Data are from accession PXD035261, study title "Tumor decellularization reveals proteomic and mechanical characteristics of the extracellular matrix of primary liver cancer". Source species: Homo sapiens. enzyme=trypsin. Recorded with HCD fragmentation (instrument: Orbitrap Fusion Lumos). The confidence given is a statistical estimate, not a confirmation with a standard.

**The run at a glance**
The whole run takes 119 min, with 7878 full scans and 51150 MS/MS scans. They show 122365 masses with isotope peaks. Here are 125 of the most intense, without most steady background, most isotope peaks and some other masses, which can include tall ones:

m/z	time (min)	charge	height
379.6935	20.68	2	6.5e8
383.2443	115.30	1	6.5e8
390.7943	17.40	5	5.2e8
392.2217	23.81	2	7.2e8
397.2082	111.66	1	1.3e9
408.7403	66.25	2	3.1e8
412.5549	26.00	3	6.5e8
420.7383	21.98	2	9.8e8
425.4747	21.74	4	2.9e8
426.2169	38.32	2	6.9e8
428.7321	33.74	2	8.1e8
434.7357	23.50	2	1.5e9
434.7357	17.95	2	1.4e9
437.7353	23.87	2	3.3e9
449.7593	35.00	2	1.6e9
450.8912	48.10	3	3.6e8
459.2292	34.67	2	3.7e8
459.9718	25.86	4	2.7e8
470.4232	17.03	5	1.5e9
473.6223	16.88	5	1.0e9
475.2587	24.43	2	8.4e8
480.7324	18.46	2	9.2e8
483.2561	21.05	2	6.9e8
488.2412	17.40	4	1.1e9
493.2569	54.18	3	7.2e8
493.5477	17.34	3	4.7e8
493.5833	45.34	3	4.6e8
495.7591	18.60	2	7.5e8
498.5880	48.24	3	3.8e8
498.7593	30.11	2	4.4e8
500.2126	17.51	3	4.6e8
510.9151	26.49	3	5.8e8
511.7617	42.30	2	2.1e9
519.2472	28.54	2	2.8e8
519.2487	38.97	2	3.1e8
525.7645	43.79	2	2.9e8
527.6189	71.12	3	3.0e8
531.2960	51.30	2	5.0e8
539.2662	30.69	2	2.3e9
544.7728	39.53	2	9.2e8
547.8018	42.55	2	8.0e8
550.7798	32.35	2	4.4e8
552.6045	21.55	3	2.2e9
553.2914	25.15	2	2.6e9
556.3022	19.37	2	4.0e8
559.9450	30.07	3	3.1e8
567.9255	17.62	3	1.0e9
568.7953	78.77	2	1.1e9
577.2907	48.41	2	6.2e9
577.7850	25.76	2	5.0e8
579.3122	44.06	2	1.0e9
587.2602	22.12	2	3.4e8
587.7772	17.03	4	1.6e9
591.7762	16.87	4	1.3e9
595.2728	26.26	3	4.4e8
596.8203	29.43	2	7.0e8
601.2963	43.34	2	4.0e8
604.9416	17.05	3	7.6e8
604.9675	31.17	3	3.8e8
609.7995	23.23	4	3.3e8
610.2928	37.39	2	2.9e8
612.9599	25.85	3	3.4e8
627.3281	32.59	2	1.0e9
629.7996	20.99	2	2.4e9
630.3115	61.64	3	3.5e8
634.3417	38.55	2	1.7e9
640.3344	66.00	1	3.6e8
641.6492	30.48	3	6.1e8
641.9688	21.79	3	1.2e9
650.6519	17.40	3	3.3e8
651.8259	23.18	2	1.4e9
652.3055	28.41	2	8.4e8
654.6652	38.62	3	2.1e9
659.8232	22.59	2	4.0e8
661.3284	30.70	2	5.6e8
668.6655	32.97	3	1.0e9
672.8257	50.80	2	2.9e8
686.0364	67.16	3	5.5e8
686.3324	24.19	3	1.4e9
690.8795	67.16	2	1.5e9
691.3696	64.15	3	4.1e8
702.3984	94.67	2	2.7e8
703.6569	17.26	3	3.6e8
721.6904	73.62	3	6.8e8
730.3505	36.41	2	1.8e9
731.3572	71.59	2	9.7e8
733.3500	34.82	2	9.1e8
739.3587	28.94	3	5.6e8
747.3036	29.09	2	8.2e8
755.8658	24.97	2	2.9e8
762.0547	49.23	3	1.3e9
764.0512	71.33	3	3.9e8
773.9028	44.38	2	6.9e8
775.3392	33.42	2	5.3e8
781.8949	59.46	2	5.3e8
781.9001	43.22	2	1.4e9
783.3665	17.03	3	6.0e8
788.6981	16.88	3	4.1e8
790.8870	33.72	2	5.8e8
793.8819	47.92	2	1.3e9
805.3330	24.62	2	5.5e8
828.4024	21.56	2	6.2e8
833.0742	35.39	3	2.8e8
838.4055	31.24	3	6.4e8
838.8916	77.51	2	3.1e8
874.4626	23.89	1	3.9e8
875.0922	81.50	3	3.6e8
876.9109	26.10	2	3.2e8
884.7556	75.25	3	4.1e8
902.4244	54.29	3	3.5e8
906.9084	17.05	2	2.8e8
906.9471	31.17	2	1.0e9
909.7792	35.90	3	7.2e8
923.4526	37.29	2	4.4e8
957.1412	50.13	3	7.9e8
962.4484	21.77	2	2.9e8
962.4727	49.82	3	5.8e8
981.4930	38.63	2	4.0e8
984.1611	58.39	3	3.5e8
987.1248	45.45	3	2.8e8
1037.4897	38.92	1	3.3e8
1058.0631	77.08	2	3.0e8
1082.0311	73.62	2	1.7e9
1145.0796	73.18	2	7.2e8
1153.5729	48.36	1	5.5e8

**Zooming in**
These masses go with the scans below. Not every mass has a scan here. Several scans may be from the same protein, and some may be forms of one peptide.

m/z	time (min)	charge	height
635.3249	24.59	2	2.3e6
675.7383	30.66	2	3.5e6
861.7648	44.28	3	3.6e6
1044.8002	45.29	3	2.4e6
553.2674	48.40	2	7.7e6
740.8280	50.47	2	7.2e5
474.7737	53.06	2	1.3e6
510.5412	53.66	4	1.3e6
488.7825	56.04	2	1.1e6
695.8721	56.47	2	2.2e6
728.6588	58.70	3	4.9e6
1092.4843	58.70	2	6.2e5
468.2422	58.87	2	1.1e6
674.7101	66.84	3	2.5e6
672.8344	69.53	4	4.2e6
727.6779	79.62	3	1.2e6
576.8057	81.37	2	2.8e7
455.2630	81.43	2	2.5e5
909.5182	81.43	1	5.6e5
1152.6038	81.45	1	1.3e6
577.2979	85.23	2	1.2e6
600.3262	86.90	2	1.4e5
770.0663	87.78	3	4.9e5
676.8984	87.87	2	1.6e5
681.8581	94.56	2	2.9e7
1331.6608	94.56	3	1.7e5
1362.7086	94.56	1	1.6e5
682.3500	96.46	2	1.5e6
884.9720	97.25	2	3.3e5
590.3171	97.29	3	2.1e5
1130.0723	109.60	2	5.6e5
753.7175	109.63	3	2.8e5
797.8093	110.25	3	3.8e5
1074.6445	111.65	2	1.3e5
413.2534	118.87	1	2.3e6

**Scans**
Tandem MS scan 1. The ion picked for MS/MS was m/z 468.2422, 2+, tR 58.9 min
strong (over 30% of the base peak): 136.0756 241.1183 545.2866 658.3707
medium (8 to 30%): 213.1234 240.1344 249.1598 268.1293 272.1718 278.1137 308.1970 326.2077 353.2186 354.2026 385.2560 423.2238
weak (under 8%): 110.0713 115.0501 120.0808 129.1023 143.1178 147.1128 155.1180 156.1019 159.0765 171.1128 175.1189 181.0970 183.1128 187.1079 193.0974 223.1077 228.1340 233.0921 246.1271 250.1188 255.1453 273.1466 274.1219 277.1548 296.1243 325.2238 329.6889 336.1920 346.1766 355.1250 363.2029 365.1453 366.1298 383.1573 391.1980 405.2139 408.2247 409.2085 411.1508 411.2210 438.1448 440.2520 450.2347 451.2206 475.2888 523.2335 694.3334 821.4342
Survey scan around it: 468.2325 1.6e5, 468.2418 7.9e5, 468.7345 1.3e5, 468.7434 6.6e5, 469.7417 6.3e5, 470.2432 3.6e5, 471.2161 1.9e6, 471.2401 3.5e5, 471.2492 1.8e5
Fragment ions: 175.1189 -> y1 +R, 272.1718 -> y2 +P, 385.2560 -> y3 +I, 545.2866 -> y4 +C[Carbamidomethyl], 273.1466 -> y4++, 658.3707 -> y5 +L, 329.6889 -> y5++, 821.4342 -> y6 +Y, 411.2210 -> y6++, 115.0501 -> b2 +GG, 278.1137 -> b3 +Y, 391.1980 -> b4 +L, 255.1453 -> y2-NH3, 250.1188 -> a3, 363.2029 -> a4, 246.1271 -> LC[Carbamidomethyl]-CO internal, 249.1598 -> YL-CO internal, 274.1219 -> LC[Carbamidomethyl] internal, 277.1548 -> YL internal, 136.0756 -> imm Y
Candidates:
1. GGYLC[Carbamidomethyl]IPR (prob. 0.90)
2. GGYLC[Carbamidomethyl]LPR (prob. 0.05)
These differ only by I and L, which have the same mass.
Source protein: Fibulin-5 (FBLN5, Q9UBX5) (or a close relative)

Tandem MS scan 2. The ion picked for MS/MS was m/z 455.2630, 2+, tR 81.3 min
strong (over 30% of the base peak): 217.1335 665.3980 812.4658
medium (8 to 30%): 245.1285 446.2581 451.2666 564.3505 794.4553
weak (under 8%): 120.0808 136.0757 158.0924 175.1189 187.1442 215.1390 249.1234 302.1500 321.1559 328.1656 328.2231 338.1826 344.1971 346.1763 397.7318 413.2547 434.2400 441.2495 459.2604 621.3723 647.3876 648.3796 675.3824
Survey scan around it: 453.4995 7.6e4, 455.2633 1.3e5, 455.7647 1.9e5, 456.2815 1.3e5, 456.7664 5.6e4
Fragment ions: 175.1189 -> y1 +R, 338.1826 -> y2 +Y, 451.2666 -> y3 +L, 564.3505 -> y4 +I, 665.3980 -> y5 +T, 812.4658 -> y6 +F, 245.1285 -> b2 +PF, 346.1763 -> b3 +T, 459.2604 -> b4 +I, 158.0924 -> y1-NH3, 321.1559 -> y2-NH3, 434.2400 -> y3-NH3, 647.3876 -> y5-H2O, 794.4553 -> y6-H2O, 397.7318 -> y6-H2O++, 328.1656 -> b3-H2O, 441.2495 -> b4-H2O, 217.1335 -> a2, 446.2581 -> p-H2O++, 187.1442 -> TI-CO internal, 215.1390 -> TI internal, 249.1234 -> FT internal, 328.2231 -> TIL internal, 120.0808 -> imm F, 136.0757 -> imm Y
Candidates:
1. PFTILYR (prob. 0.99)
Source protein: Fibulin-5 (FBLN5, Q9UBX5)

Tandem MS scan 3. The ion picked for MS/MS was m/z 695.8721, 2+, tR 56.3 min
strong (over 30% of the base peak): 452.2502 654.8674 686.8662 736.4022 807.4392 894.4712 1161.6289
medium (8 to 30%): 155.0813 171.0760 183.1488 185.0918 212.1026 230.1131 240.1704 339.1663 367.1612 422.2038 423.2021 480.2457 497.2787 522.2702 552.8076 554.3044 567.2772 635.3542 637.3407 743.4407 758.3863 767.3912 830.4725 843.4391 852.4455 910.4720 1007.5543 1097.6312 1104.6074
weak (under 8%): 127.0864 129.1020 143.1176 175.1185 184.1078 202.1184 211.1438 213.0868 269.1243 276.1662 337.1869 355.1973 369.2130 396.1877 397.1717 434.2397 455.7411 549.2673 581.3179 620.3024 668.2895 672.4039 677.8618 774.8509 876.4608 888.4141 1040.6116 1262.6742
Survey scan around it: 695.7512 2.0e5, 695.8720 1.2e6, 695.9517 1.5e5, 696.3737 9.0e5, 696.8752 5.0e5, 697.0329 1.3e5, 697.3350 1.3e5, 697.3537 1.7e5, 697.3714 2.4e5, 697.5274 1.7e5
Fragment ions: 175.1185 -> y1 +R, 276.1662 -> y2 +T, 423.2021 -> y3 +M[Oxidation], 522.2702 -> y4 +V, 635.3542 -> y5 +L, 736.4022 -> y6 +T, 807.4392 -> y7 +A, 894.4712 -> y8 +S, 1007.5543 -> y9 +I, 1104.6074 -> y10 +P, 552.8076 -> y10++, 1161.6289 -> y11 +G, 581.3179 -> y11++, 1262.6742 -> y12 +T, 230.1131 -> b2 +QT, 672.4039 -> y6-CH4SO, 743.4407 -> y7-CH4SO, 830.4725 -> y8-CH4SO, 876.4608 -> y8-H2O, 1040.6116 -> y10-CH4SO, 1097.6312 -> y11-CH4SO, 212.1026 -> b2-H2O, 213.0868 -> b2-NH3, 269.1243 -> b3-H2O, 367.1612 -> b4-NH3, 480.2457 -> b5-NH3, 567.2772 -> b6-NH3, 852.4455 -> b9-NH3, 202.1184 -> a2, 686.8662 -> p-H2O++, 127.0864 -> GP-CO internal, 155.0813 -> GP internal, 183.1488 -> PI-CO internal, 211.1438 -> PI internal, 355.1973 -> GPIS internal, 369.2130 -> TGPI internal
Candidates:
1. QTGPISATLVM[Oxidation]TR (prob. 0.99)
Source protein: Fibulin-5 (FBLN5, Q9UBX5)

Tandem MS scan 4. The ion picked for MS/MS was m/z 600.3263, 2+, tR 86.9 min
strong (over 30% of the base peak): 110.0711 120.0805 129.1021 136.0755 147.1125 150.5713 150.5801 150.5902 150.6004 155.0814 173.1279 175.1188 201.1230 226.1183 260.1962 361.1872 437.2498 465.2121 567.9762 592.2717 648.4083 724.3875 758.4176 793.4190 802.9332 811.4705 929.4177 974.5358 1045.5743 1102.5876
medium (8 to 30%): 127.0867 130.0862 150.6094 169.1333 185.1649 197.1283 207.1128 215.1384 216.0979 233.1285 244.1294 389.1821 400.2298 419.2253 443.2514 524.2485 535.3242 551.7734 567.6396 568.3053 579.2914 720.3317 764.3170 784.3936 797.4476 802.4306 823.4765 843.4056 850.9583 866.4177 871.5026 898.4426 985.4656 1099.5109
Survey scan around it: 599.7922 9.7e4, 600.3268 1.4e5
Fragment ions: 147.1125 -> y1 +K, 260.1962 -> y2 +I, 535.3242 -> y4 +FQ, 648.4083 -> y5 +I, 811.4705 -> y6 +Y, 974.5358 -> y7 +Y, 1045.5743 -> y8 +A, 1102.5876 -> y9 +G, 155.0814 -> b2 +PG, 226.1183 -> b3 +A, 389.1821 -> b4 +Y, 129.1021 -> y1-H2O, 130.0862 -> y1-NH3, 127.0867 -> a2, 361.1872 -> a4, 120.0805 -> imm F, 136.0755 -> imm Y
Candidates:
1. PGAYYIFQIK (prob. 0.99)
Source protein: Fibulin-5 (FBLN5, Q9UBX5)

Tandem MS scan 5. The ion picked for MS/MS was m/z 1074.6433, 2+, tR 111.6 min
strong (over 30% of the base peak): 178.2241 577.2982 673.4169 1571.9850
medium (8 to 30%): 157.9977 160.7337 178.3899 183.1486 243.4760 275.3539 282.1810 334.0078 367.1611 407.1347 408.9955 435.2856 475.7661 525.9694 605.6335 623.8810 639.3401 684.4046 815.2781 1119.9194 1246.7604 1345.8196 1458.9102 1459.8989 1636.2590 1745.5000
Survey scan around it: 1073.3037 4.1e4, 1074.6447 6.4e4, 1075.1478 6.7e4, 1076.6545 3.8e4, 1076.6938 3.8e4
Fragment ions: 367.1611 -> y4, 577.2982 -> y6 +PL, 684.4046 -> b6, 1246.7604 -> b12, 623.8810 -> b12++, 1345.8196 -> b13 +V, 673.4169 -> b13++, 1458.9102 -> b14 +L, 1571.9850 -> b15 +L, 282.1810 -> PLA internal
Candidates:
1. KSQLVQPVGPLVVLLPLAGGY (prob. 0.90)
Source protein: Proprotein convertase subtilisin/kexin type 9 (PCSK9, Q8NBP7)

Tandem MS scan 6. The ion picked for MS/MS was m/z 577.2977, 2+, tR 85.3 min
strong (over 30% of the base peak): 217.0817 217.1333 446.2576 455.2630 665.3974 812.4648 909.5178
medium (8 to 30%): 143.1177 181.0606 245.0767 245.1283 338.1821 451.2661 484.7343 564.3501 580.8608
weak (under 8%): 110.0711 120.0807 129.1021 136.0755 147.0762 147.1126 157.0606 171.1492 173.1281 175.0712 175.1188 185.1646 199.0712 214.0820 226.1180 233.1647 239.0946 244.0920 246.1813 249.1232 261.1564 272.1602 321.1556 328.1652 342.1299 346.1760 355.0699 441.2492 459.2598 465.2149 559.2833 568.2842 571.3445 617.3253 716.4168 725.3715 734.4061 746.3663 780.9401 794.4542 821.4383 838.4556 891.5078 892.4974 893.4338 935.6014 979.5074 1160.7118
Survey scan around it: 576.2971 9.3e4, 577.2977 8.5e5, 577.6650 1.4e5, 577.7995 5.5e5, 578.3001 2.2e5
Relative to scan 2, the neutral mass is about 244.07 Da heavier. The peaks in common include that scan's y1, y2, y3, y4, y5 and y6.
Fragment ions: 175.1188 -> y1 +R, 338.1821 -> y2 +Y, 451.2661 -> y3 +L, 564.3501 -> y4 +I, 665.3974 -> y5 +T, 812.4648 -> y6 +F, 909.5178 -> y7 +P, 455.2630 -> y7++, 245.0767 -> b2 +DQ[Deamidated], 342.1299 -> b3 +P, 321.1556 -> y2-NH3, 794.4542 -> y6-H2O, 891.5078 -> y7-H2O, 892.4974 -> y7-NH3, 446.2576 -> y7-H2O++, 217.0817 -> a2, 217.1333 -> PF-CO internal, 245.1283 -> PF internal, 249.1232 -> FT internal, 328.1652 -> PFT-H2O internal, 346.1760 -> PFT internal, 459.2598 -> PFTI internal, 120.0807 -> imm F, 136.0755 -> imm Y
Candidates:
1. DQ[Deamidated]PFTILYR (prob. 0.98)
Source protein: Fibulin-5 (FBLN5, Q9UBX5)

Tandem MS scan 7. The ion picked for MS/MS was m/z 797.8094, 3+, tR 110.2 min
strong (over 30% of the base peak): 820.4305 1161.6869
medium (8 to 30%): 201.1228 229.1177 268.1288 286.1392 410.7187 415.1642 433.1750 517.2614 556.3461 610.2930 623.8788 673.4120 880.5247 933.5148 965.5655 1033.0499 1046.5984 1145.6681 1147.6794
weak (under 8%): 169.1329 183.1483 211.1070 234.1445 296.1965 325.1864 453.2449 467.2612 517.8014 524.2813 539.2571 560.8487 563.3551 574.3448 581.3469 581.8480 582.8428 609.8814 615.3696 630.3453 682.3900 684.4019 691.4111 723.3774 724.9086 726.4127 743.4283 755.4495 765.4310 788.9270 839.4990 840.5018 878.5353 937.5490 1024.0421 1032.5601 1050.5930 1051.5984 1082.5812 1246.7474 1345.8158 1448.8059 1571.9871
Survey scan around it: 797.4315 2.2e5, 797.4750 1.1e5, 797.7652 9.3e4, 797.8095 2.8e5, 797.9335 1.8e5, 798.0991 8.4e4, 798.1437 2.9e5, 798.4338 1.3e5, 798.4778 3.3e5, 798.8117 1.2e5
Relative to scan 5, this peptide measures about 243.13 Da heavier. Shared peaks include scan 5's b6, b12, b12++, b13, b13++ and b15. Moved by the same mass: scan 5's y4 to 610.2930 (y6 here), y6 to 820.4305 (y8 here).
Fragment ions: 539.2571 -> y5, 610.2930 -> y6 +A, 723.3774 -> y7 +L, 820.4305 -> y8 +P, 410.7187 -> y8++, 933.5148 -> y9 +L, 467.2612 -> y9++, 1046.5984 -> y10 +L, 1145.6681 -> y11 +V, 556.3461 -> b5, 684.4019 -> b6 +Q, 880.5247 -> b8 +PV, 937.5490 -> b9 +G, 517.8014 -> b10++ +P, 1147.6794 -> b11 +L, 574.3448 -> b11++, 1246.7474 -> b12 +V, 623.8788 -> b12++, 1345.8158 -> b13 +V, 673.4120 -> b13++, 1571.9871 -> b15 +LL, 615.3696 -> b12-NH3++, 325.1864 -> VQP internal, 563.3551 -> PVGPLV internal
Candidates:
1. KSQLVQPVGPLVVLLPLAGGYSR (prob. 0.99)
Source protein: Proprotein convertase subtilisin/kexin type 9 (PCSK9, Q8NBP7)

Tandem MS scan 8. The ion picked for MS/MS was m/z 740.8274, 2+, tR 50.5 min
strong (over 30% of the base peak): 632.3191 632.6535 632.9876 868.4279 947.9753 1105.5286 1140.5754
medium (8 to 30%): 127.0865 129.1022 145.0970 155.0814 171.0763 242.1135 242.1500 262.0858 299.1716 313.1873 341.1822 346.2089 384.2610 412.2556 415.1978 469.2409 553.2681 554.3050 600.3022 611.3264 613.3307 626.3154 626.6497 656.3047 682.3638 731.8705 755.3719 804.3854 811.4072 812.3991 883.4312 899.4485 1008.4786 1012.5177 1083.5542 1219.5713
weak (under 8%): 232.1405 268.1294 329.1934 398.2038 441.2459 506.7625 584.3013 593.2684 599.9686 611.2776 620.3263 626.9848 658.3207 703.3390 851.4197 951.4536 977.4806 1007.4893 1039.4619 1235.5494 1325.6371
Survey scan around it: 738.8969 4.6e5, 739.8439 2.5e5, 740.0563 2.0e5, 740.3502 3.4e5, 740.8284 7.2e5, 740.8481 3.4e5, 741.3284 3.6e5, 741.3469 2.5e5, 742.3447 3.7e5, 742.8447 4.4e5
Fragment ions: 232.1405 -> y2 +GR, 703.3390 -> y6, 804.3854 -> y7 +T, 951.4536 -> y8 +F, 1008.4786 -> y9 +G, 1105.5286 -> y10 +P, 553.2681 -> y10++, 1219.5713 -> y11 +N, 262.0858 -> b2 +TC[Carbamidomethyl]
Candidates:
1. TC[Carbamidomethyl]NPGFTLNEDGR (prob. 0.90)
Source protein: Fibulin-5 (FBLN5, Q9UBX5)

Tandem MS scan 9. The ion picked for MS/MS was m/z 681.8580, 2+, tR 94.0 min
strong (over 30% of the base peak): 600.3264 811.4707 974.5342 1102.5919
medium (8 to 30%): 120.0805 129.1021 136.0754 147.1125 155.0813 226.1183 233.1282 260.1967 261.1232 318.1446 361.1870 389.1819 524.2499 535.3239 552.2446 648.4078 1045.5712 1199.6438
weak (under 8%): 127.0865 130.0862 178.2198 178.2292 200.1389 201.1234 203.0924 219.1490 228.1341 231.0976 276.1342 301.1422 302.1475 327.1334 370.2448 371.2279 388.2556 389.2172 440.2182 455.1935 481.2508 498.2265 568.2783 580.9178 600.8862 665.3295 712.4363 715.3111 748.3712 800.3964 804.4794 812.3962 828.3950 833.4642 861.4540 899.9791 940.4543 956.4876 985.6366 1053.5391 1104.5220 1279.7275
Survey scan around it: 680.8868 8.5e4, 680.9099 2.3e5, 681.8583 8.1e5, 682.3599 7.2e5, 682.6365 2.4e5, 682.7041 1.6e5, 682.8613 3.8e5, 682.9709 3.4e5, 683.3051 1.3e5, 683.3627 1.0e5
Against scan 4, the neutral mass is about 163.06 Da heavier. The peaks in common include that scan's y1, y2, y4, y5, y6, y7, y8 and y9. Shifted by that mass: that scan's b2 to 318.1446 (b3 here), b3 to 389.1819 (b4 here), b4 to 552.2446 (b5 here).
Fragment ions: 147.1125 -> y1 +K, 260.1967 -> y2 +I, 388.2556 -> y3 +Q, 535.3239 -> y4 +F, 648.4078 -> y5 +I, 811.4707 -> y6 +Y, 974.5342 -> y7 +Y, 1045.5712 -> y8 +A, 1102.5919 -> y9 +G, 1199.6438 -> y10 +P, 600.3264 -> y10++, 261.1232 -> b2 +YP, 318.1446 -> b3 +G, 389.1819 -> b4 +A, 552.2446 -> b5 +Y, 715.3111 -> b6 +Y, 828.3950 -> b7 +I, 129.1021 -> y1-H2O, 130.0862 -> y1-NH3, 370.2448 -> y3-H2O, 371.2279 -> y3-NH3, 233.1282 -> a2, 361.1870 -> a4, 524.2499 -> a5, 800.3964 -> a7, 127.0865 -> PG-CO internal, 155.0813 -> PG internal, 226.1183 -> PGA internal, 276.1342 -> FQ internal, 327.1334 -> YY internal, 389.2172 -> IFQ internal, 440.2182 -> YYI internal, 455.1935 -> GAYY internal, 665.3295 -> PGAYYI internal, 120.0805 -> imm F, 136.0754 -> imm Y
Candidates:
1. YPGAYYIFQIK (prob. 0.99)
Source protein: Fibulin-5 (FBLN5, Q9UBX5)

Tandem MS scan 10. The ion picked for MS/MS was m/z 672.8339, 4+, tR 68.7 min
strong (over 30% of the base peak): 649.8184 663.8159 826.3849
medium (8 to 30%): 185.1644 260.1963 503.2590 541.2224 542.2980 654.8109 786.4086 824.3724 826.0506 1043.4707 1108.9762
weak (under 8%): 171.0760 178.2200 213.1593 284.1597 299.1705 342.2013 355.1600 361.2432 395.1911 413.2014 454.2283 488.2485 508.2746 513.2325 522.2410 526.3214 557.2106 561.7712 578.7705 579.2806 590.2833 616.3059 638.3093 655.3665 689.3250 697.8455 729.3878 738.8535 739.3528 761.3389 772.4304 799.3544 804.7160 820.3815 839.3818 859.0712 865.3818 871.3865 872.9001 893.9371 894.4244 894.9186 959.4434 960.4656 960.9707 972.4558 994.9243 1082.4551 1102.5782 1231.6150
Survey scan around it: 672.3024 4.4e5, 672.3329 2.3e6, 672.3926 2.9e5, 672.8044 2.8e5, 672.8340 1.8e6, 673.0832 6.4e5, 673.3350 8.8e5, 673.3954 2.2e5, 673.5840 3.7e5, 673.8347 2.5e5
Fragment ions: nothing assigned
Candidates: no peptide assigned

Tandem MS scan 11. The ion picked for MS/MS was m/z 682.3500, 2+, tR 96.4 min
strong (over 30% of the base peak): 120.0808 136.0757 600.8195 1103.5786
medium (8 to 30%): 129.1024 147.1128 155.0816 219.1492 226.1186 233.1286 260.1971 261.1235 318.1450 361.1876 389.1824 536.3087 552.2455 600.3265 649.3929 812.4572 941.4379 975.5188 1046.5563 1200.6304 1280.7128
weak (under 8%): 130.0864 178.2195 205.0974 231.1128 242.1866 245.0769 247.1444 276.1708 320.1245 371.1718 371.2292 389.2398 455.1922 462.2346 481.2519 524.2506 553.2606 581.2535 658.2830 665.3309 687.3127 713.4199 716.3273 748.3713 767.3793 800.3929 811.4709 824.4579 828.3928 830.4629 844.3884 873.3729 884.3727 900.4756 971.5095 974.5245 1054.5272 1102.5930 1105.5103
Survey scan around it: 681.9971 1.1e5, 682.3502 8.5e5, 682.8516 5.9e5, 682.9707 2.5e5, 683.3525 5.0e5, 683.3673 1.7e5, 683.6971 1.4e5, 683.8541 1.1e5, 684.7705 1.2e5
Compared with scan 9, the neutral mass is about 0.98 Da heavier. The peaks in common include that scan's b2, b3, b4, b5, b7, y1 and y2. Shifted by that mass: that scan's y3 to 389.2398, y4 to 536.3087, y5 to 649.3929, y6 to 812.4572, y7 to 975.5188.
Fragment ions: 147.1128 -> y1 +K, 260.1971 -> y2 +I, 389.2398 -> y3 +Q[Deamidated], 536.3087 -> y4 +F, 649.3929 -> y5 +I, 812.4572 -> y6 +Y, 975.5188 -> y7 +Y, 1046.5563 -> y8 +A, 1103.5786 -> y9 +G, 1200.6304 -> y10 +P, 600.8195 -> y10++, 261.1235 -> b2 +YP, 318.1450 -> b3 +G, 389.1824 -> b4 +A, 552.2455 -> b5 +Y, 828.3928 -> b7 +YI, 129.1024 -> y1-H2O, 130.0864 -> y1-NH3, 242.1866 -> y2-H2O, 371.2292 -> y3-H2O, 371.1718 -> b4-H2O, 233.1286 -> a2, 361.1876 -> a4, 524.2506 -> a5, 800.3929 -> a7, 155.0816 -> PG internal, 226.1186 -> PGA internal, 455.1922 -> GAYY internal, 665.3309 -> PGAYYI internal, 120.0808 -> imm F, 136.0757 -> imm Y
Candidates:
1. YPGAYYIFQ[Deamidated]IK (prob. 0.99)
Source protein: Fibulin-5 (FBLN5, Q9UBX5)

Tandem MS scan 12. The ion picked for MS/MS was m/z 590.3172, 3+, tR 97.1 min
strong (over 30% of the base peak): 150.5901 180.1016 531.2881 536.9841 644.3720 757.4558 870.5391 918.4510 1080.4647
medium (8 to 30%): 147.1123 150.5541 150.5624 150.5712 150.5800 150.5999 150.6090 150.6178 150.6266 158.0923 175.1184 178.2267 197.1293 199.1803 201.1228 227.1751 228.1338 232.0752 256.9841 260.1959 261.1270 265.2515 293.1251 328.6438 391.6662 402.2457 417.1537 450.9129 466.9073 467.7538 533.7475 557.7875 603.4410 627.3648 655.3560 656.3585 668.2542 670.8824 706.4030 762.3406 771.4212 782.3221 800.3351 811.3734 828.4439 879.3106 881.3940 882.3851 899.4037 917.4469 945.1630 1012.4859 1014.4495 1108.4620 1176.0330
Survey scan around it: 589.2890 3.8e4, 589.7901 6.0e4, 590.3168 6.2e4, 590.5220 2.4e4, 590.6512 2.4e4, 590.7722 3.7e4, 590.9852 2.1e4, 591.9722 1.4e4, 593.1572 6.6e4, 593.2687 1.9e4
Fragment ions: 175.1184 -> y1 +R, 402.2457 -> y3 +NL, 531.2881 -> y4 +E, 644.3720 -> y5 +L, 757.4558 -> y6 +L, 870.5391 -> y7 +I, 232.0752 -> b2 +AC[Carbamidomethyl], 417.1537 -> b4 +AN, 800.3351 -> b9, 899.4037 -> b10 +V, 1012.4859 -> b11 +I, 158.0923 -> y1-NH3, 782.3221 -> b9-H2O, 881.3940 -> b10-H2O, 882.3851 -> b10-NH3
Candidates:
1. AC[Carbamidomethyl]ANPAAGSVILLENLR (prob. 0.99)
Source protein: Phosphoglycerate kinase 1 (PGK1, P00558)

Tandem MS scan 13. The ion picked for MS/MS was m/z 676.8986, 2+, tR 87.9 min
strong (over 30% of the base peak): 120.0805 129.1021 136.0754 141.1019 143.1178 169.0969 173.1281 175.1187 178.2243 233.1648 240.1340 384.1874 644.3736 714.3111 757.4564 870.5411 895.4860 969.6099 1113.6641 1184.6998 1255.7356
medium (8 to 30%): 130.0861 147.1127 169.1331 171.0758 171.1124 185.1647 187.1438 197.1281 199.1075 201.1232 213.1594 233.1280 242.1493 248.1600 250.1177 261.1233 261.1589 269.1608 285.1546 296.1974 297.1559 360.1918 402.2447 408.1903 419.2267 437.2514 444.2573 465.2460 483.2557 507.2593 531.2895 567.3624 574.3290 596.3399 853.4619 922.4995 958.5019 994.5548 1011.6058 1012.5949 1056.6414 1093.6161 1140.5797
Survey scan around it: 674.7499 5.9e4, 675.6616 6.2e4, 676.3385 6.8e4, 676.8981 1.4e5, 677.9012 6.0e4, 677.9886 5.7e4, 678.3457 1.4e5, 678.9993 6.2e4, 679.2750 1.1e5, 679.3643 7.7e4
Compared with scan 12, the neutral mass is about 416.15 Da lighter. Shared peaks include that scan's y1, y3, y4, y5, y6 and y7. Shifted by that mass: scan 12's b9 to 384.1874 (b5 here), b10 to 483.2557 (b6 here), b11 to 596.3399 (b7 here).
Fragment ions: 175.1187 -> y1 +R, 402.2447 -> y3 +NL, 531.2895 -> y4 +E, 644.3736 -> y5 +L, 757.4564 -> y6 +L, 870.5411 -> y7 +I, 969.6099 -> y8 +V, 1056.6414 -> y9 +S, 1113.6641 -> y10 +G, 1184.6998 -> y11 +A, 1255.7356 -> y12 +A, 169.0969 -> b2 +PA, 240.1340 -> b3 +A, 297.1559 -> b4 +G, 384.1874 -> b5 +S, 483.2557 -> b6 +V, 596.3399 -> b7 +I, 465.2460 -> b6-H2O, 141.1019 -> a2, 269.1608 -> a4, 185.1647 -> VI-CO internal, 213.1594 -> VI internal
Candidates:
1. PAAGSVILLENLR (prob. 0.99)
Source protein: Phosphoglycerate kinase 1 (PGK1, P00558)

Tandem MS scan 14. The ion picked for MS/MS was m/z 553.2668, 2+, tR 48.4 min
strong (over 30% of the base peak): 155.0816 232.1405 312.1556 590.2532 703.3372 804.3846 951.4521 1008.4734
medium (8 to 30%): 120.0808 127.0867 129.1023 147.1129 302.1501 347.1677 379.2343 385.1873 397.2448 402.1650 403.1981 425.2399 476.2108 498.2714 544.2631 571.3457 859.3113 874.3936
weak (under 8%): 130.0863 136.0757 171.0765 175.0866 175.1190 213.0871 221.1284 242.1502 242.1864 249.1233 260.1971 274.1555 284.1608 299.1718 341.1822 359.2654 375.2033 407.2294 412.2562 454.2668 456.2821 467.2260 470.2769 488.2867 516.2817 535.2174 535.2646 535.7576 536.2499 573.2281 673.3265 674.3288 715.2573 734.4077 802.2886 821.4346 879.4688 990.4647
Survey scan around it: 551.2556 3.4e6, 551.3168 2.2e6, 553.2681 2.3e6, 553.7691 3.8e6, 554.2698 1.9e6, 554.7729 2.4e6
Relative to scan 8, this peptide measures about 375.12 Da lighter. Recurring here: scan 8's y2, y6, y7, y8 and y9.
Fragment ions: 175.1190 -> y1 +R, 232.1405 -> y2 +G, 347.1677 -> y3 +D, 476.2108 -> y4 +E, 590.2532 -> y5 +N, 703.3372 -> y6 +L, 804.3846 -> y7 +T, 951.4521 -> y8 +F, 1008.4734 -> y9 +G, 155.0816 -> b2 +PG, 302.1501 -> b3 +F, 403.1981 -> b4 +T, 516.2817 -> b5 +L, 874.3936 -> b8 +NED, 573.2281 -> y5-NH3, 467.2260 -> y8-H2O++, 990.4647 -> y9-H2O, 385.1873 -> b4-H2O, 498.2714 -> b5-H2O, 127.0867 -> a2, 274.1555 -> a3, 375.2033 -> a4, 488.2867 -> a5, 544.2631 -> p-H2O++, 221.1284 -> FT-CO internal, 249.1233 -> FT internal, 120.0808 -> imm F
Candidates:
1. PGFTLNEDGR (prob. 0.99)
Source protein: Fibulin-5 (FBLN5, Q9UBX5)

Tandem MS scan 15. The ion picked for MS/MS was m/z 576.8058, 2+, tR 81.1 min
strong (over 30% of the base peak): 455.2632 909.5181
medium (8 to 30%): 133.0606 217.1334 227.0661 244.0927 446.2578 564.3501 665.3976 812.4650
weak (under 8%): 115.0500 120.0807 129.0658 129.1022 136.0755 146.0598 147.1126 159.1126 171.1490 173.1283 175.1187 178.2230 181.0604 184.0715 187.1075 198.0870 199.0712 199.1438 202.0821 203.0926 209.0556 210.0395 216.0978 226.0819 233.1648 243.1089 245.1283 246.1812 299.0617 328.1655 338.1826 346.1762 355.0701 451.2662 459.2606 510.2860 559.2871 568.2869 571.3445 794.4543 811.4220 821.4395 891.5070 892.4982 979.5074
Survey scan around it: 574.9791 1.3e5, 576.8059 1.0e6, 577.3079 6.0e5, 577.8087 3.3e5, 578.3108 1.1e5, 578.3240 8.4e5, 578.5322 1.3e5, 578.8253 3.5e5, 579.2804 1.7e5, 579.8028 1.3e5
Against scan 6, this peptide measures about 0.98 Da lighter. Shared peaks include scan 6's y1, y2, y3, y4, y5, y6, y7 and y7++. Moved by the same mass: scan 6's b2 to 244.0927.
Fragment ions: 175.1187 -> y1 +R, 338.1826 -> y2 +Y, 451.2662 -> y3 +L, 564.3501 -> y4 +I, 665.3976 -> y5 +T, 812.4650 -> y6 +F, 909.5181 -> y7 +P, 455.2632 -> y7++, 244.0927 -> b2 +DQ, 794.4543 -> y6-H2O, 891.5070 -> y7-H2O, 892.4982 -> y7-NH3, 446.2578 -> y7-H2O++, 510.2860 -> y8-H2O++, 226.0819 -> b2-H2O, 227.0661 -> b2-NH3, 216.0978 -> a2, 568.2869 -> p-NH3++, 217.1334 -> PF-CO internal, 245.1283 -> PF internal, 328.1655 -> PFT-H2O internal, 346.1762 -> PFT internal, 459.2606 -> PFTI internal, 120.0807 -> imm F, 136.0755 -> imm Y
Candidates:
1. DQPFTILYR (prob. 0.99)
Source protein: Fibulin-5 (FBLN5, Q9UBX5)

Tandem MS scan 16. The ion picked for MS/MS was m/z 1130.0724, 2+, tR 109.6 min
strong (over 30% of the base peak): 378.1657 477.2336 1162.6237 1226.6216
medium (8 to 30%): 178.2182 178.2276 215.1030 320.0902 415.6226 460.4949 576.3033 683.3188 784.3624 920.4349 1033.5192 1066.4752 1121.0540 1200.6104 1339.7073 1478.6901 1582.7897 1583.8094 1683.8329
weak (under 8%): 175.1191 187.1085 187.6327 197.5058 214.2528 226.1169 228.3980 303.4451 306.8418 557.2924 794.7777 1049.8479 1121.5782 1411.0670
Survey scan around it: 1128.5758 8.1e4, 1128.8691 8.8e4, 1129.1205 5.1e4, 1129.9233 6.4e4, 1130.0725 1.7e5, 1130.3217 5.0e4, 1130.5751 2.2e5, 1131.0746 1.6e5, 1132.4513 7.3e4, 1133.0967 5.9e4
Fragment ions: 683.3188 -> y5, 784.3624 -> y6 +T, 1226.6216 -> y10, 1339.7073 -> y11 +I, 1582.7897 -> y13 +DQ, 1683.8329 -> y14 +T, 215.1030 -> b2 +DV, 378.1657 -> b3 +Y, 477.2336 -> b4 +V, 576.3033 -> b5 +V, 920.4349 -> b8 +TDQ, 1033.5192 -> b9 +I, 1162.6237 -> y10-CH4SO, 187.1085 -> a2
Candidates:
1. DVYVVTDQIPVFVTM[Oxidation]FQKN (prob. 0.99)
Source protein: Transmembrane glycoprotein NMB (GPNMB, Q14956)

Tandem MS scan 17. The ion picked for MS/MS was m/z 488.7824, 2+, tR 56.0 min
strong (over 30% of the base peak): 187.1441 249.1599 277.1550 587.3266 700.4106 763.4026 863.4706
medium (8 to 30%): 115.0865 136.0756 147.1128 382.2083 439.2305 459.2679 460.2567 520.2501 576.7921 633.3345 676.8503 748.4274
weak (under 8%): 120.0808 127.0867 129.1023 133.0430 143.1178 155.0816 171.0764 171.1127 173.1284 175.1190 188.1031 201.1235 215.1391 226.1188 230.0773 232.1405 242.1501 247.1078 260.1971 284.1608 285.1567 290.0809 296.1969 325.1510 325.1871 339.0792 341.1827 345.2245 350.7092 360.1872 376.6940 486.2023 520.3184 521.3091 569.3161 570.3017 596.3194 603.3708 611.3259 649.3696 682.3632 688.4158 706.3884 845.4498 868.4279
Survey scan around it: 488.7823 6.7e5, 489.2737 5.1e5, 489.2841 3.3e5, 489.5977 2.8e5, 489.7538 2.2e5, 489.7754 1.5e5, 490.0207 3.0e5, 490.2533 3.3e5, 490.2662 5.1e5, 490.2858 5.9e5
Fragment ions: 175.1190 -> y1 +R, 232.1405 -> y2 +G, 345.2245 -> y3 +L, 459.2679 -> y4 +N, 587.3266 -> y5 +Q, 700.4106 -> y6 +I, 350.7092 -> y6++, 863.4706 -> y7 +Y, 277.1550 -> b2 +LY, 570.3017 -> y5-NH3, 249.1599 -> a2, 143.1178 -> LG-CO internal, 171.1127 -> LG internal, 242.1501 -> IQ internal, 285.1567 -> NLG internal, 136.0756 -> imm Y
Candidates:
1. LYIQNLGR (prob. 0.99)
Source protein: Palmitoleoyl-protein carboxylesterase NOTUM (NOTUM, Q6P988)

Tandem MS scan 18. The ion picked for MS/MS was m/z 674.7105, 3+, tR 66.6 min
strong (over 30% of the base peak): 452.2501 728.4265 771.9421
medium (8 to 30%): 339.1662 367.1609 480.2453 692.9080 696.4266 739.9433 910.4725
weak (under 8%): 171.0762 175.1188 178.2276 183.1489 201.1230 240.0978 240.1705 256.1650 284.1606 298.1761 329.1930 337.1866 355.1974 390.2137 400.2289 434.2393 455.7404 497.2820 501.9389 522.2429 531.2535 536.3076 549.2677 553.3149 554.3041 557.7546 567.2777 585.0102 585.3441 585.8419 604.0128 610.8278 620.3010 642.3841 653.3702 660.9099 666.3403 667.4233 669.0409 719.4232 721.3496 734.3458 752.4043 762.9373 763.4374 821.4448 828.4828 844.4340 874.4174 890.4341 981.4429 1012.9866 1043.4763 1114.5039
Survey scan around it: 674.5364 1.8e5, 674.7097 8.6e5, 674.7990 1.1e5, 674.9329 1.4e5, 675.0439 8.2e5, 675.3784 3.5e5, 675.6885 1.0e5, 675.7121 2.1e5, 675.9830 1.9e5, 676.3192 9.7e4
Fragment ions: 175.1188 -> y1 +R, 329.1930 -> y3 +GP, 667.4233 -> y6 +PIK, 536.3076 -> y9++ +M[Oxidation]TR, 585.8419 -> y10++ +V, 642.3841 -> y11++ +L, 692.9080 -> y12++ +T, 728.4265 -> y13++ +A, 771.9421 -> y14++ +S, 828.4828 -> y15++ +I, 585.0102 -> y16+++ +P, 604.0128 -> y17+++ +G, 367.1609 -> b4, 480.2453 -> b5 +I, 567.2777 -> b6 +S, 660.9099 -> y12-CH4SO++, 696.4266 -> y13-CH4SO++, 719.4232 -> y13-H2O++, 739.9433 -> y14-CH4SO++, 762.9373 -> y14-H2O++, 549.2677 -> b6-H2O, 620.3010 -> b7-H2O, 721.3496 -> b8-H2O, 339.1662 -> a4, 452.2501 -> a5, 669.0409 -> p-NH3+++, 201.1230 -> IS internal, 298.1761 -> PIS internal, 355.1974 -> GPIS internal, 585.3441 -> y16+++ M+1, 763.4374 -> y14-H2O++ M+1
Candidates:
1. [Gln->pyro-Glu]-QTGPISATLVM[Oxidation]TRPIKGPR (prob. 0.99)
Source protein: Fibulin-5 (FBLN5, Q9UBX5)

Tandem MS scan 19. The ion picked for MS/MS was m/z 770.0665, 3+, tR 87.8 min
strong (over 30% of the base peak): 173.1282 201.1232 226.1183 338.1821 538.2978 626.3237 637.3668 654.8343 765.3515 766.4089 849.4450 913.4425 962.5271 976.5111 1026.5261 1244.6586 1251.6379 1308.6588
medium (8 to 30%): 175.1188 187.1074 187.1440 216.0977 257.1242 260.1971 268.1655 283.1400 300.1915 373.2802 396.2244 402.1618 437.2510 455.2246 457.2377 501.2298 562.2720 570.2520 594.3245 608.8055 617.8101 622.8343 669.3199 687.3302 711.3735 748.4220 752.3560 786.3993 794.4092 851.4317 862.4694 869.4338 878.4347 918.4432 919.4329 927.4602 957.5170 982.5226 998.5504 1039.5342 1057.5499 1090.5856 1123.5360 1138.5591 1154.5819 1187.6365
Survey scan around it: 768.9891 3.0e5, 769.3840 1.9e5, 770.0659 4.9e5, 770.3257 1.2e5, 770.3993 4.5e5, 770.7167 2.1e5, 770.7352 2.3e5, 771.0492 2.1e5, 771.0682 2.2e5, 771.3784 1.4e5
Fragment ions: 175.1188 -> y1 +R, 338.1821 -> y2 +Y, 437.2510 -> y3 +V, 538.2978 -> y4 +T, 637.3668 -> y5 +V, 766.4089 -> y6 +E, 913.4425 -> y7 +M[Oxidation], 1026.5261 -> y8 +L, 1154.5819 -> y9 +Q, 1251.6379 -> y10 +P, 626.3237 -> y10++, 1308.6588 -> y11 +G, 654.8343 -> y11++, 711.3735 -> y12++ +L, 187.1074 -> b2 +VS, 687.3302 -> b7, 786.3993 -> b8 +V, 1057.5499 -> b11 +TLG, 849.4450 -> y7-CH4SO, 962.5271 -> y8-CH4SO, 1090.5856 -> y9-CH4SO, 1187.6365 -> y10-CH4SO, 594.3245 -> y10-CH4SO++, 617.8101 -> y10-NH3++, 1244.6586 -> y11-CH4SO, 622.8343 -> y11-CH4SO++, 268.1655 -> b3-H2O, 669.3199 -> b7-H2O, 869.4338 -> b9-H2O, 982.5226 -> b10-H2O, 1039.5342 -> b11-H2O, 173.1282 -> VT-CO internal, 201.1232 -> VT internal, 216.0977 -> NT internal, 226.1183 -> PQ internal, 283.1400 -> GPQ internal, 300.1915 -> VTV internal, 396.2244 -> LGPQ internal, 402.1618 -> NTAN[Deamidated] internal
Candidates:
1. VSVNTAN[Deamidated]VTLGPQLM[Oxidation]EVTVYR (prob. 0.55)
2. VSVN[Deamidated]TANVTLGPQLM[Oxidation]EVTVYR (prob. 0.40)
Localization is not certain.
Source protein: Transmembrane glycoprotein NMB (GPNMB, Q14956)

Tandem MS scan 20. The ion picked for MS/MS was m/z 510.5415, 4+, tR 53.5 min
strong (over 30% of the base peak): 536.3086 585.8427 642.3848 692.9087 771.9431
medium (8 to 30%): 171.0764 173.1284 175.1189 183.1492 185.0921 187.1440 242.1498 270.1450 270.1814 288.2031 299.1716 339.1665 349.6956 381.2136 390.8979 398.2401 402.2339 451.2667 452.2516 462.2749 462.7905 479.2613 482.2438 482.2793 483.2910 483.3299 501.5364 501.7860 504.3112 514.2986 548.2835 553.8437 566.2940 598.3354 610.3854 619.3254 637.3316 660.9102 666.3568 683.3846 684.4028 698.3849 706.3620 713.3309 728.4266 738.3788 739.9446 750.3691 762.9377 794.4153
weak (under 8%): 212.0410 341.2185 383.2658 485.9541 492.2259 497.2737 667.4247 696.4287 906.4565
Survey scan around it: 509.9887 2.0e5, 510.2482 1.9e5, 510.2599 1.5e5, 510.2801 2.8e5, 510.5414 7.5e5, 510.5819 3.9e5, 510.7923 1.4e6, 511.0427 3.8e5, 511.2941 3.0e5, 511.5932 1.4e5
Compared with scan 18, the neutral mass is about 17.03 Da heavier. Shared peaks include that scan's y1, y6, y9++, y10++, y11++, y12++, y13++ and y14++. Shifted by that mass: that scan's b5 to 497.2737.
Fragment ions: 175.1189 -> y1 +R, 667.4247 -> y6, 462.7905 -> y8++ +TR, 536.3086 -> y9++ +M[Oxidation], 585.8427 -> y10++ +V, 390.8979 -> y10+++, 642.3848 -> y11++ +L, 692.9087 -> y12++ +T, 462.2749 -> y12+++, 728.4266 -> y13++ +A, 485.9541 -> y13+++, 771.9431 -> y14++ +S, 497.2737 -> b5, 504.3112 -> y9-CH4SO++, 553.8437 -> y10-CH4SO++, 610.3854 -> y11-CH4SO++, 660.9102 -> y12-CH4SO++, 696.4287 -> y13-CH4SO++, 739.9446 -> y14-CH4SO++, 762.9377 -> y14-H2O++, 479.2613 -> b5-H2O, 566.2940 -> b6-H2O, 637.3316 -> b7-H2O, 738.3788 -> b8-H2O
Candidates:
1. QTGPISATLVM[Oxidation]TRPIKGPR (prob. 0.99)
Source protein: Fibulin-5 (FBLN5, Q9UBX5)

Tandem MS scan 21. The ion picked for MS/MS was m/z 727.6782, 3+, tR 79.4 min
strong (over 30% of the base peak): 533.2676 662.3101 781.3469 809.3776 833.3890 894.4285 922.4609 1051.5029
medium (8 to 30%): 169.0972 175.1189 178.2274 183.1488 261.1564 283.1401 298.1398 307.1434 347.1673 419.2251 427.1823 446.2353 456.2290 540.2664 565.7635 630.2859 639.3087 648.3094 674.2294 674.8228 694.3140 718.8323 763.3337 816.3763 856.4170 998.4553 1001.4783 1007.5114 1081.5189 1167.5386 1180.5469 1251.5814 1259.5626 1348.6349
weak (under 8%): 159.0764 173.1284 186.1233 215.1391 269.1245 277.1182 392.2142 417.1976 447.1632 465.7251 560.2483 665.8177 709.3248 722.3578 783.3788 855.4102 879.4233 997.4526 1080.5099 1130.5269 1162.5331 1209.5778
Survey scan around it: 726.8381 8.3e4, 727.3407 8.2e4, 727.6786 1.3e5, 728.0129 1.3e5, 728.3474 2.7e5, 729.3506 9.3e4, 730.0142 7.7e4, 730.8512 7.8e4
Fragment ions: 175.1189 -> y1 +R, 347.1673 -> y3 +GD, 446.2353 -> y4 +V, 533.2676 -> y5 +S, 662.3101 -> y6 +E, 809.3776 -> y7 +F, 922.4609 -> y8 +I, 1051.5029 -> y9 +E, 1180.5469 -> y10 +E, 1251.5814 -> y11 +A, 1348.6349 -> y12 +P, 674.8228 -> y12++, 648.3094 -> b6, 833.3890 -> b8 +GQ, 417.1976 -> b8++, 465.7251 -> b9++ +P, 1001.4783 -> b10 +A, 1130.5269 -> b11 +E, 565.7635 -> b11++, 1259.5626 -> b12 +E, 630.2859 -> b12++, 1162.5331 -> y10-H2O, 665.8177 -> y12-H2O++, 879.4233 -> y16-NH3++, 169.0972 -> PA internal, 277.1182 -> FE internal, 283.1401 -> GQP internal, 298.1398 -> PAE internal, 427.1823 -> PAEE internal, 540.2664 -> PAEEI internal, 639.3087 -> PDLQGQ internal
Candidates:
1. GHPDLQGQPAEEIFESVGDR (prob. 0.99)
Source protein: Protein ERGIC-53 (LMAN1, P49257)

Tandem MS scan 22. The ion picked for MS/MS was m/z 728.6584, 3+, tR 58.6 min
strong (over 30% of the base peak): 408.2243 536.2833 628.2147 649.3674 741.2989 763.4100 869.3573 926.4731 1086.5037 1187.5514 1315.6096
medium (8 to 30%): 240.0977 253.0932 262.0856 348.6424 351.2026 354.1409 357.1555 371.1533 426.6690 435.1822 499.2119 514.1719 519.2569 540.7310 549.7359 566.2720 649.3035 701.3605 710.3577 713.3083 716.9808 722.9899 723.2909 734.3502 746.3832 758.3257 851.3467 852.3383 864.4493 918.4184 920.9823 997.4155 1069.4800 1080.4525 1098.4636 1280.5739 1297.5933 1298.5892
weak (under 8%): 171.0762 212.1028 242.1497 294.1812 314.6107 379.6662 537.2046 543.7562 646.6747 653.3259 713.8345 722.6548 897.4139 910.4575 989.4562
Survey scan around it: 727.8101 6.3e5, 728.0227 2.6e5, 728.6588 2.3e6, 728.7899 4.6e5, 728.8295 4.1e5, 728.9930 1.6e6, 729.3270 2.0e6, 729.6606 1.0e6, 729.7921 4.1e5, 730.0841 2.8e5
Fragment ions: 294.1812 -> y2 +FK, 351.2026 -> y3 +G, 408.2243 -> y4 +G, 536.2833 -> y5 +Q, 649.3674 -> y6 +L, 763.4100 -> y7 +N, 926.4731 -> y8 +Y, 1086.5037 -> y9 +C[Carbamidomethyl], 543.7562 -> y9++, 1187.5514 -> y10 +T, 1315.6096 -> y11 +Q, 253.0932 -> b2 +N[Deamidated]H, 354.1409 -> b3 +T, 514.1719 -> b4 +C[Carbamidomethyl], 628.2147 -> b5 +N, 314.6107 -> b5++, 741.2989 -> b6 +L, 371.1533 -> b6++, 869.3573 -> b7 +Q, 435.1822 -> b7++, 997.4155 -> b8 +Q, 499.2119 -> b8++, 1098.4636 -> b9 +T, 549.7359 -> b9++, 519.2569 -> y5-NH3, 746.3832 -> y7-NH3, 1069.4800 -> y9-NH3, 1297.5933 -> y11-H2O, 1298.5892 -> y11-NH3, 649.3035 -> y11-H2O++, 723.2909 -> b6-H2O, 851.3467 -> b7-H2O, 852.3383 -> b7-NH3, 426.6690 -> b7-NH3++, 1080.4525 -> b9-H2O, 540.7310 -> b9-H2O++, 713.3083 -> a6, 722.6548 -> p-H2O+++, 722.9899 -> p-NH3+++, 242.1497 -> LQ internal, 262.0856 -> TC[Carbamidomethyl] internal
Candidates:
1. N[Deamidated]HTC[Carbamidomethyl]NLQQTC[Carbamidomethyl]YNLQGGFK (prob. 0.95)
Source protein: Fibulin-5 (FBLN5, Q9UBX5)

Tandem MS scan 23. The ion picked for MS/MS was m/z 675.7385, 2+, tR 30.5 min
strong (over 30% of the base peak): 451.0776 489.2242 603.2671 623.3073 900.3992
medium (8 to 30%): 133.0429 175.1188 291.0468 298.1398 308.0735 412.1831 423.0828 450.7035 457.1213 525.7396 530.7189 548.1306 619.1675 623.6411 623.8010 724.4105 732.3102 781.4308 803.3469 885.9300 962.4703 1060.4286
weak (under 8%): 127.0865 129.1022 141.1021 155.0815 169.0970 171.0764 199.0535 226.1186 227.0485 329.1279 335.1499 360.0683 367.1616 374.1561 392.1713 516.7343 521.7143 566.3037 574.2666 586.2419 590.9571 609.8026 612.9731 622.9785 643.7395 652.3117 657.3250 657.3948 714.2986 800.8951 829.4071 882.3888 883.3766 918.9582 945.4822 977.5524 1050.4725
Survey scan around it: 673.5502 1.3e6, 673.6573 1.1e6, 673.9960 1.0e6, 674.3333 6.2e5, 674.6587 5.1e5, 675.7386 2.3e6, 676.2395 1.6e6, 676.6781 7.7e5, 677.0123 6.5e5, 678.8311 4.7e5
Fragment ions: 175.1188 -> y1 +R, 335.1499 -> y2 +C[Carbamidomethyl], 392.1713 -> y3 +G, 489.2242 -> y4 +P, 603.2671 -> y5 +N, 732.3102 -> y6 +E, 803.3469 -> y7 +A, 900.3992 -> y8 +P, 450.7035 -> y8++, 1060.4286 -> y9 +C[Carbamidomethyl], 530.7189 -> y9++, 291.0468 -> b2 +C[Pyro-carbamidomethyl]M[Oxidation], 451.0776 -> b3 +C[Carbamidomethyl], 548.1306 -> b4 +P, 619.1675 -> b5 +A, 586.2419 -> y5-NH3, 714.2986 -> y6-H2O, 882.3888 -> y8-H2O, 883.3766 -> y8-NH3, 521.7143 -> y9-H2O++, 227.0485 -> b2-CH4SO, 423.0828 -> a3, 643.7395 -> p-CH4SO++, 127.0865 -> PG-CO internal, 141.1021 -> PA-CO internal, 155.0815 -> PG internal, 169.0970 -> PA internal, 298.1398 -> PAE internal, 308.0735 -> M[Oxidation]C[Carbamidomethyl] internal, 329.1279 -> C[Carbamidomethyl]PA internal, 412.1831 -> PAEN internal, 133.0429 -> imm C(cam)
Candidates:
1. C[Pyro-carbamidomethyl]M[Oxidation]C[Carbamidomethyl]PAENPGC[Carbamidomethyl]R (prob. 0.90)
Source protein: Fibulin-5 (FBLN5, Q9UBX5)

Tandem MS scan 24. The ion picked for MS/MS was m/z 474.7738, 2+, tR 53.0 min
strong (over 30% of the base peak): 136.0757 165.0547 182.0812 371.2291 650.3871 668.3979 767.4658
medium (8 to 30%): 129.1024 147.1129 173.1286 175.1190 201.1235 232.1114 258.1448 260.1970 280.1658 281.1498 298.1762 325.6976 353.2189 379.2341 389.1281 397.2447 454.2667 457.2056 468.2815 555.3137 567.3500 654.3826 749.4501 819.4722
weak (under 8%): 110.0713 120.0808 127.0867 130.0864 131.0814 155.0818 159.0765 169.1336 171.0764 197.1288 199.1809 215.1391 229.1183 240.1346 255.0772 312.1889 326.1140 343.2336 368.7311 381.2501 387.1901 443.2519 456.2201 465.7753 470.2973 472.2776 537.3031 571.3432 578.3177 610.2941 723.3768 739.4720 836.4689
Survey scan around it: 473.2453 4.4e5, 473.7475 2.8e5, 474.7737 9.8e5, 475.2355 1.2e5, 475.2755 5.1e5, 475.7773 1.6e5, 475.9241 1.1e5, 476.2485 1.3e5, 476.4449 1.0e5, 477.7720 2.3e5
Fragment ions: 182.0812 -> y1 +Y, 281.1498 -> y2 +V, 159.0765 -> b2 +AS, 258.1448 -> b3 +V, 571.3432 -> b6 +VTL, 668.3979 -> b7 +P, 767.4658 -> b8 +V, 240.1346 -> b3-H2O, 650.3871 -> b7-H2O, 749.4501 -> b8-H2O, 131.0814 -> a2, 739.4720 -> a8, 169.1336 -> PV-CO internal, 173.1286 -> VT-CO internal, 197.1288 -> PV internal, 201.1235 -> VT internal, 215.1391 -> TL internal, 136.0757 -> imm Y
Candidates:
1. ASVVTLPVY (prob. 0.95)
Source protein: Cytoplasmic dynein 1 heavy chain 1 (DYNC1H1, Q14204)

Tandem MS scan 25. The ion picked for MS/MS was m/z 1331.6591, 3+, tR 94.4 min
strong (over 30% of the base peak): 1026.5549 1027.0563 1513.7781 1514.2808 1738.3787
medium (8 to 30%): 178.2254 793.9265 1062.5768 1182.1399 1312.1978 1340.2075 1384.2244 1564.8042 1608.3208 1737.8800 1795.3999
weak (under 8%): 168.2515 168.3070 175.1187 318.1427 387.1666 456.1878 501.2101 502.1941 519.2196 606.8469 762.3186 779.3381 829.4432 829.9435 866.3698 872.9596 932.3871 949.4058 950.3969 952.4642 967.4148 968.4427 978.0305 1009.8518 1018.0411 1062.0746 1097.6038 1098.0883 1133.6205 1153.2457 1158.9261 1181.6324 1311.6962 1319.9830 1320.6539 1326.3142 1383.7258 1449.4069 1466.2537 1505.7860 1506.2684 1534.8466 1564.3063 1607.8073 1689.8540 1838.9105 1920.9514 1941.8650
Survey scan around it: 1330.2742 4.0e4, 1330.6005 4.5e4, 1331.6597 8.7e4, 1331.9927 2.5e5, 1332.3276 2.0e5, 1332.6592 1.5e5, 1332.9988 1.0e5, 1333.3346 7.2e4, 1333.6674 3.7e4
Fragment ions: 175.1187 -> y1 +R, 606.8469 -> y10++, 793.9265 -> y13++ +PNY, 829.4432 -> y14++ +A, 872.9596 -> y15++ +S, 978.0305 -> y17++ +PL, 1026.5549 -> y18++ +P, 1062.0746 -> y19++ +A, 1181.6324 -> y22++ +PAA, 1311.6962 -> y24++ +PY, 1340.2075 -> y25++ +G, 1383.7258 -> y26++ +S, 1513.7781 -> y28++ +PY, 1564.3063 -> y29++ +T, 1607.8073 -> y30++ +S, 1737.8800 -> y32++ +PY, 318.1427 -> b3 +GPY, 519.2196 -> b5 +SN, 779.3381 -> b7 +PY, 866.3698 -> b8 +S, 967.4148 -> b9 +T, 1941.8650 -> b19, 1018.0411 -> y18-NH3++, 387.1666 -> b4-H2O, 501.2101 -> b5-H2O, 502.1941 -> b5-NH3, 949.4058 -> b9-H2O, 950.3969 -> b9-NH3, 829.9435 -> y14++ M+1, 1027.0563 -> y18++ M+1, 1062.5768 -> y19++ M+1, 1182.1399 -> y22++ M+1, 1312.1978 -> y24++ M+1, 1514.2808 -> y28++ M+1, 1564.8042 -> y29++ M+1, 1608.3208 -> y30++ M+1, 1738.3787 -> y32++ M+1
Candidates:
1. GPYSNPYSTPYSGPYPAAAPPLSAPNYPTISRPLIC[Carbamidomethyl]R (prob. 0.99)
Source protein: Fibulin-5 (FBLN5, Q9UBX5)

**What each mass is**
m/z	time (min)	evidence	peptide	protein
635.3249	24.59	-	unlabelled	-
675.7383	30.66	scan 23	C[Pyro-carbamidomethyl]M[Oxidation]C[Carbamidomethyl]PAENPGC[Carbamidomethyl]R	FBLN5
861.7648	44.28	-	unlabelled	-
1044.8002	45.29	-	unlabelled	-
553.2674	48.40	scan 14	PGFTLNEDGR	FBLN5
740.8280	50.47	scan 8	TC[Carbamidomethyl]NPGFTLNEDGR	FBLN5
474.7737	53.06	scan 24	ASVVTLPVY	DYNC1H1
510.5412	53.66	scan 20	QTGPISATLVM[Oxidation]TRPIKGPR	FBLN5
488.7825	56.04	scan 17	LYIQNLGR	NOTUM
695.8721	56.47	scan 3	QTGPISATLVM[Oxidation]TR	FBLN5
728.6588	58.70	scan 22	N[Deamidated]HTC[Carbamidomethyl]NLQQTC[Carbamidomethyl]YNLQGGFK	FBLN5
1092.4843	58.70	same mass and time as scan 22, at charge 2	N[Deamidated]HTC[Carbamidomethyl]NLQQTC[Carbamidomethyl]YNLQGGFK	FBLN5
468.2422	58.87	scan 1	GGYLC[Carbamidomethyl]IPR	FBLN5 (or a close relative)
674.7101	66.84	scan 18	[Gln->pyro-Glu]-QTGPISATLVM[Oxidation]TRPIKGPR	FBLN5
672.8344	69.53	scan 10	unlabelled	-
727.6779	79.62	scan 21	GHPDLQGQPAEEIFESVGDR	LMAN1
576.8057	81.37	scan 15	DQPFTILYR	FBLN5
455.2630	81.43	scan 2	PFTILYR	FBLN5
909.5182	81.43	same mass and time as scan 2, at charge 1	PFTILYR	FBLN5
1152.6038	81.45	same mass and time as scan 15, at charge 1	DQPFTILYR	FBLN5
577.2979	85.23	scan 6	DQ[Deamidated]PFTILYR	FBLN5
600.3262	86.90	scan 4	PGAYYIFQIK	FBLN5
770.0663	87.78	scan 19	VSVNTAN[Deamidated]VTLGPQLM[Oxidation]EVTVYR (site uncertain)	GPNMB
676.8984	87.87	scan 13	PAAGSVILLENLR	PGK1
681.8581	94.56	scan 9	YPGAYYIFQIK	FBLN5
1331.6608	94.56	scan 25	GPYSNPYSTPYSGPYPAAAPPLSAPNYPTISRPLIC[Carbamidomethyl]R	FBLN5
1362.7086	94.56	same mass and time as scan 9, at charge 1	YPGAYYIFQIK	FBLN5
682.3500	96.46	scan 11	YPGAYYIFQ[Deamidated]IK	FBLN5
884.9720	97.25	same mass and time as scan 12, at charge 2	AC[Carbamidomethyl]ANPAAGSVILLENLR	PGK1
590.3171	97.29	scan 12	AC[Carbamidomethyl]ANPAAGSVILLENLR	PGK1
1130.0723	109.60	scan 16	DVYVVTDQIPVFVTM[Oxidation]FQKN	GPNMB
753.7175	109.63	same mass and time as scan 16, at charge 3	DVYVVTDQIPVFVTM[Oxidation]FQKN	GPNMB
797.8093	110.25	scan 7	KSQLVQPVGPLVVLLPLAGGYSR	PCSK9
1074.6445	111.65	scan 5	KSQLVQPVGPLVVLLPLAGGY	PCSK9
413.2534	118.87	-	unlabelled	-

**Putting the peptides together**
- Scans 1, 2, 3, 4, 6, 8, 9, 11, 14, 15, 18, 20, 22, 23 and 25: 12 peptides of Fibulin-5 (FBLN5, Q9UBX5). These scans cover residues 64-71, 78-114, 191-203, 296-313, 332-351, 374-384 and 396-414 of its 448 residues. 1 of the peptides could also come from a close relative.
- Scans 5 and 7: 2 peptides of Proprotein convertase subtilisin/kexin type 9 (PCSK9, Q8NBP7). These scans cover residues 273-295 of its 692 residues.
- Scans 12 and 13: 2 peptides of Phosphoglycerate kinase 1 (PGK1, P00558). These scans cover residues 107-123 of its 417 residues.
- Scans 16 and 19: 2 peptides of Transmembrane glycoprotein NMB (GPNMB, Q14956). These scans cover residues 194-214 and 228-246 of its 572 residues.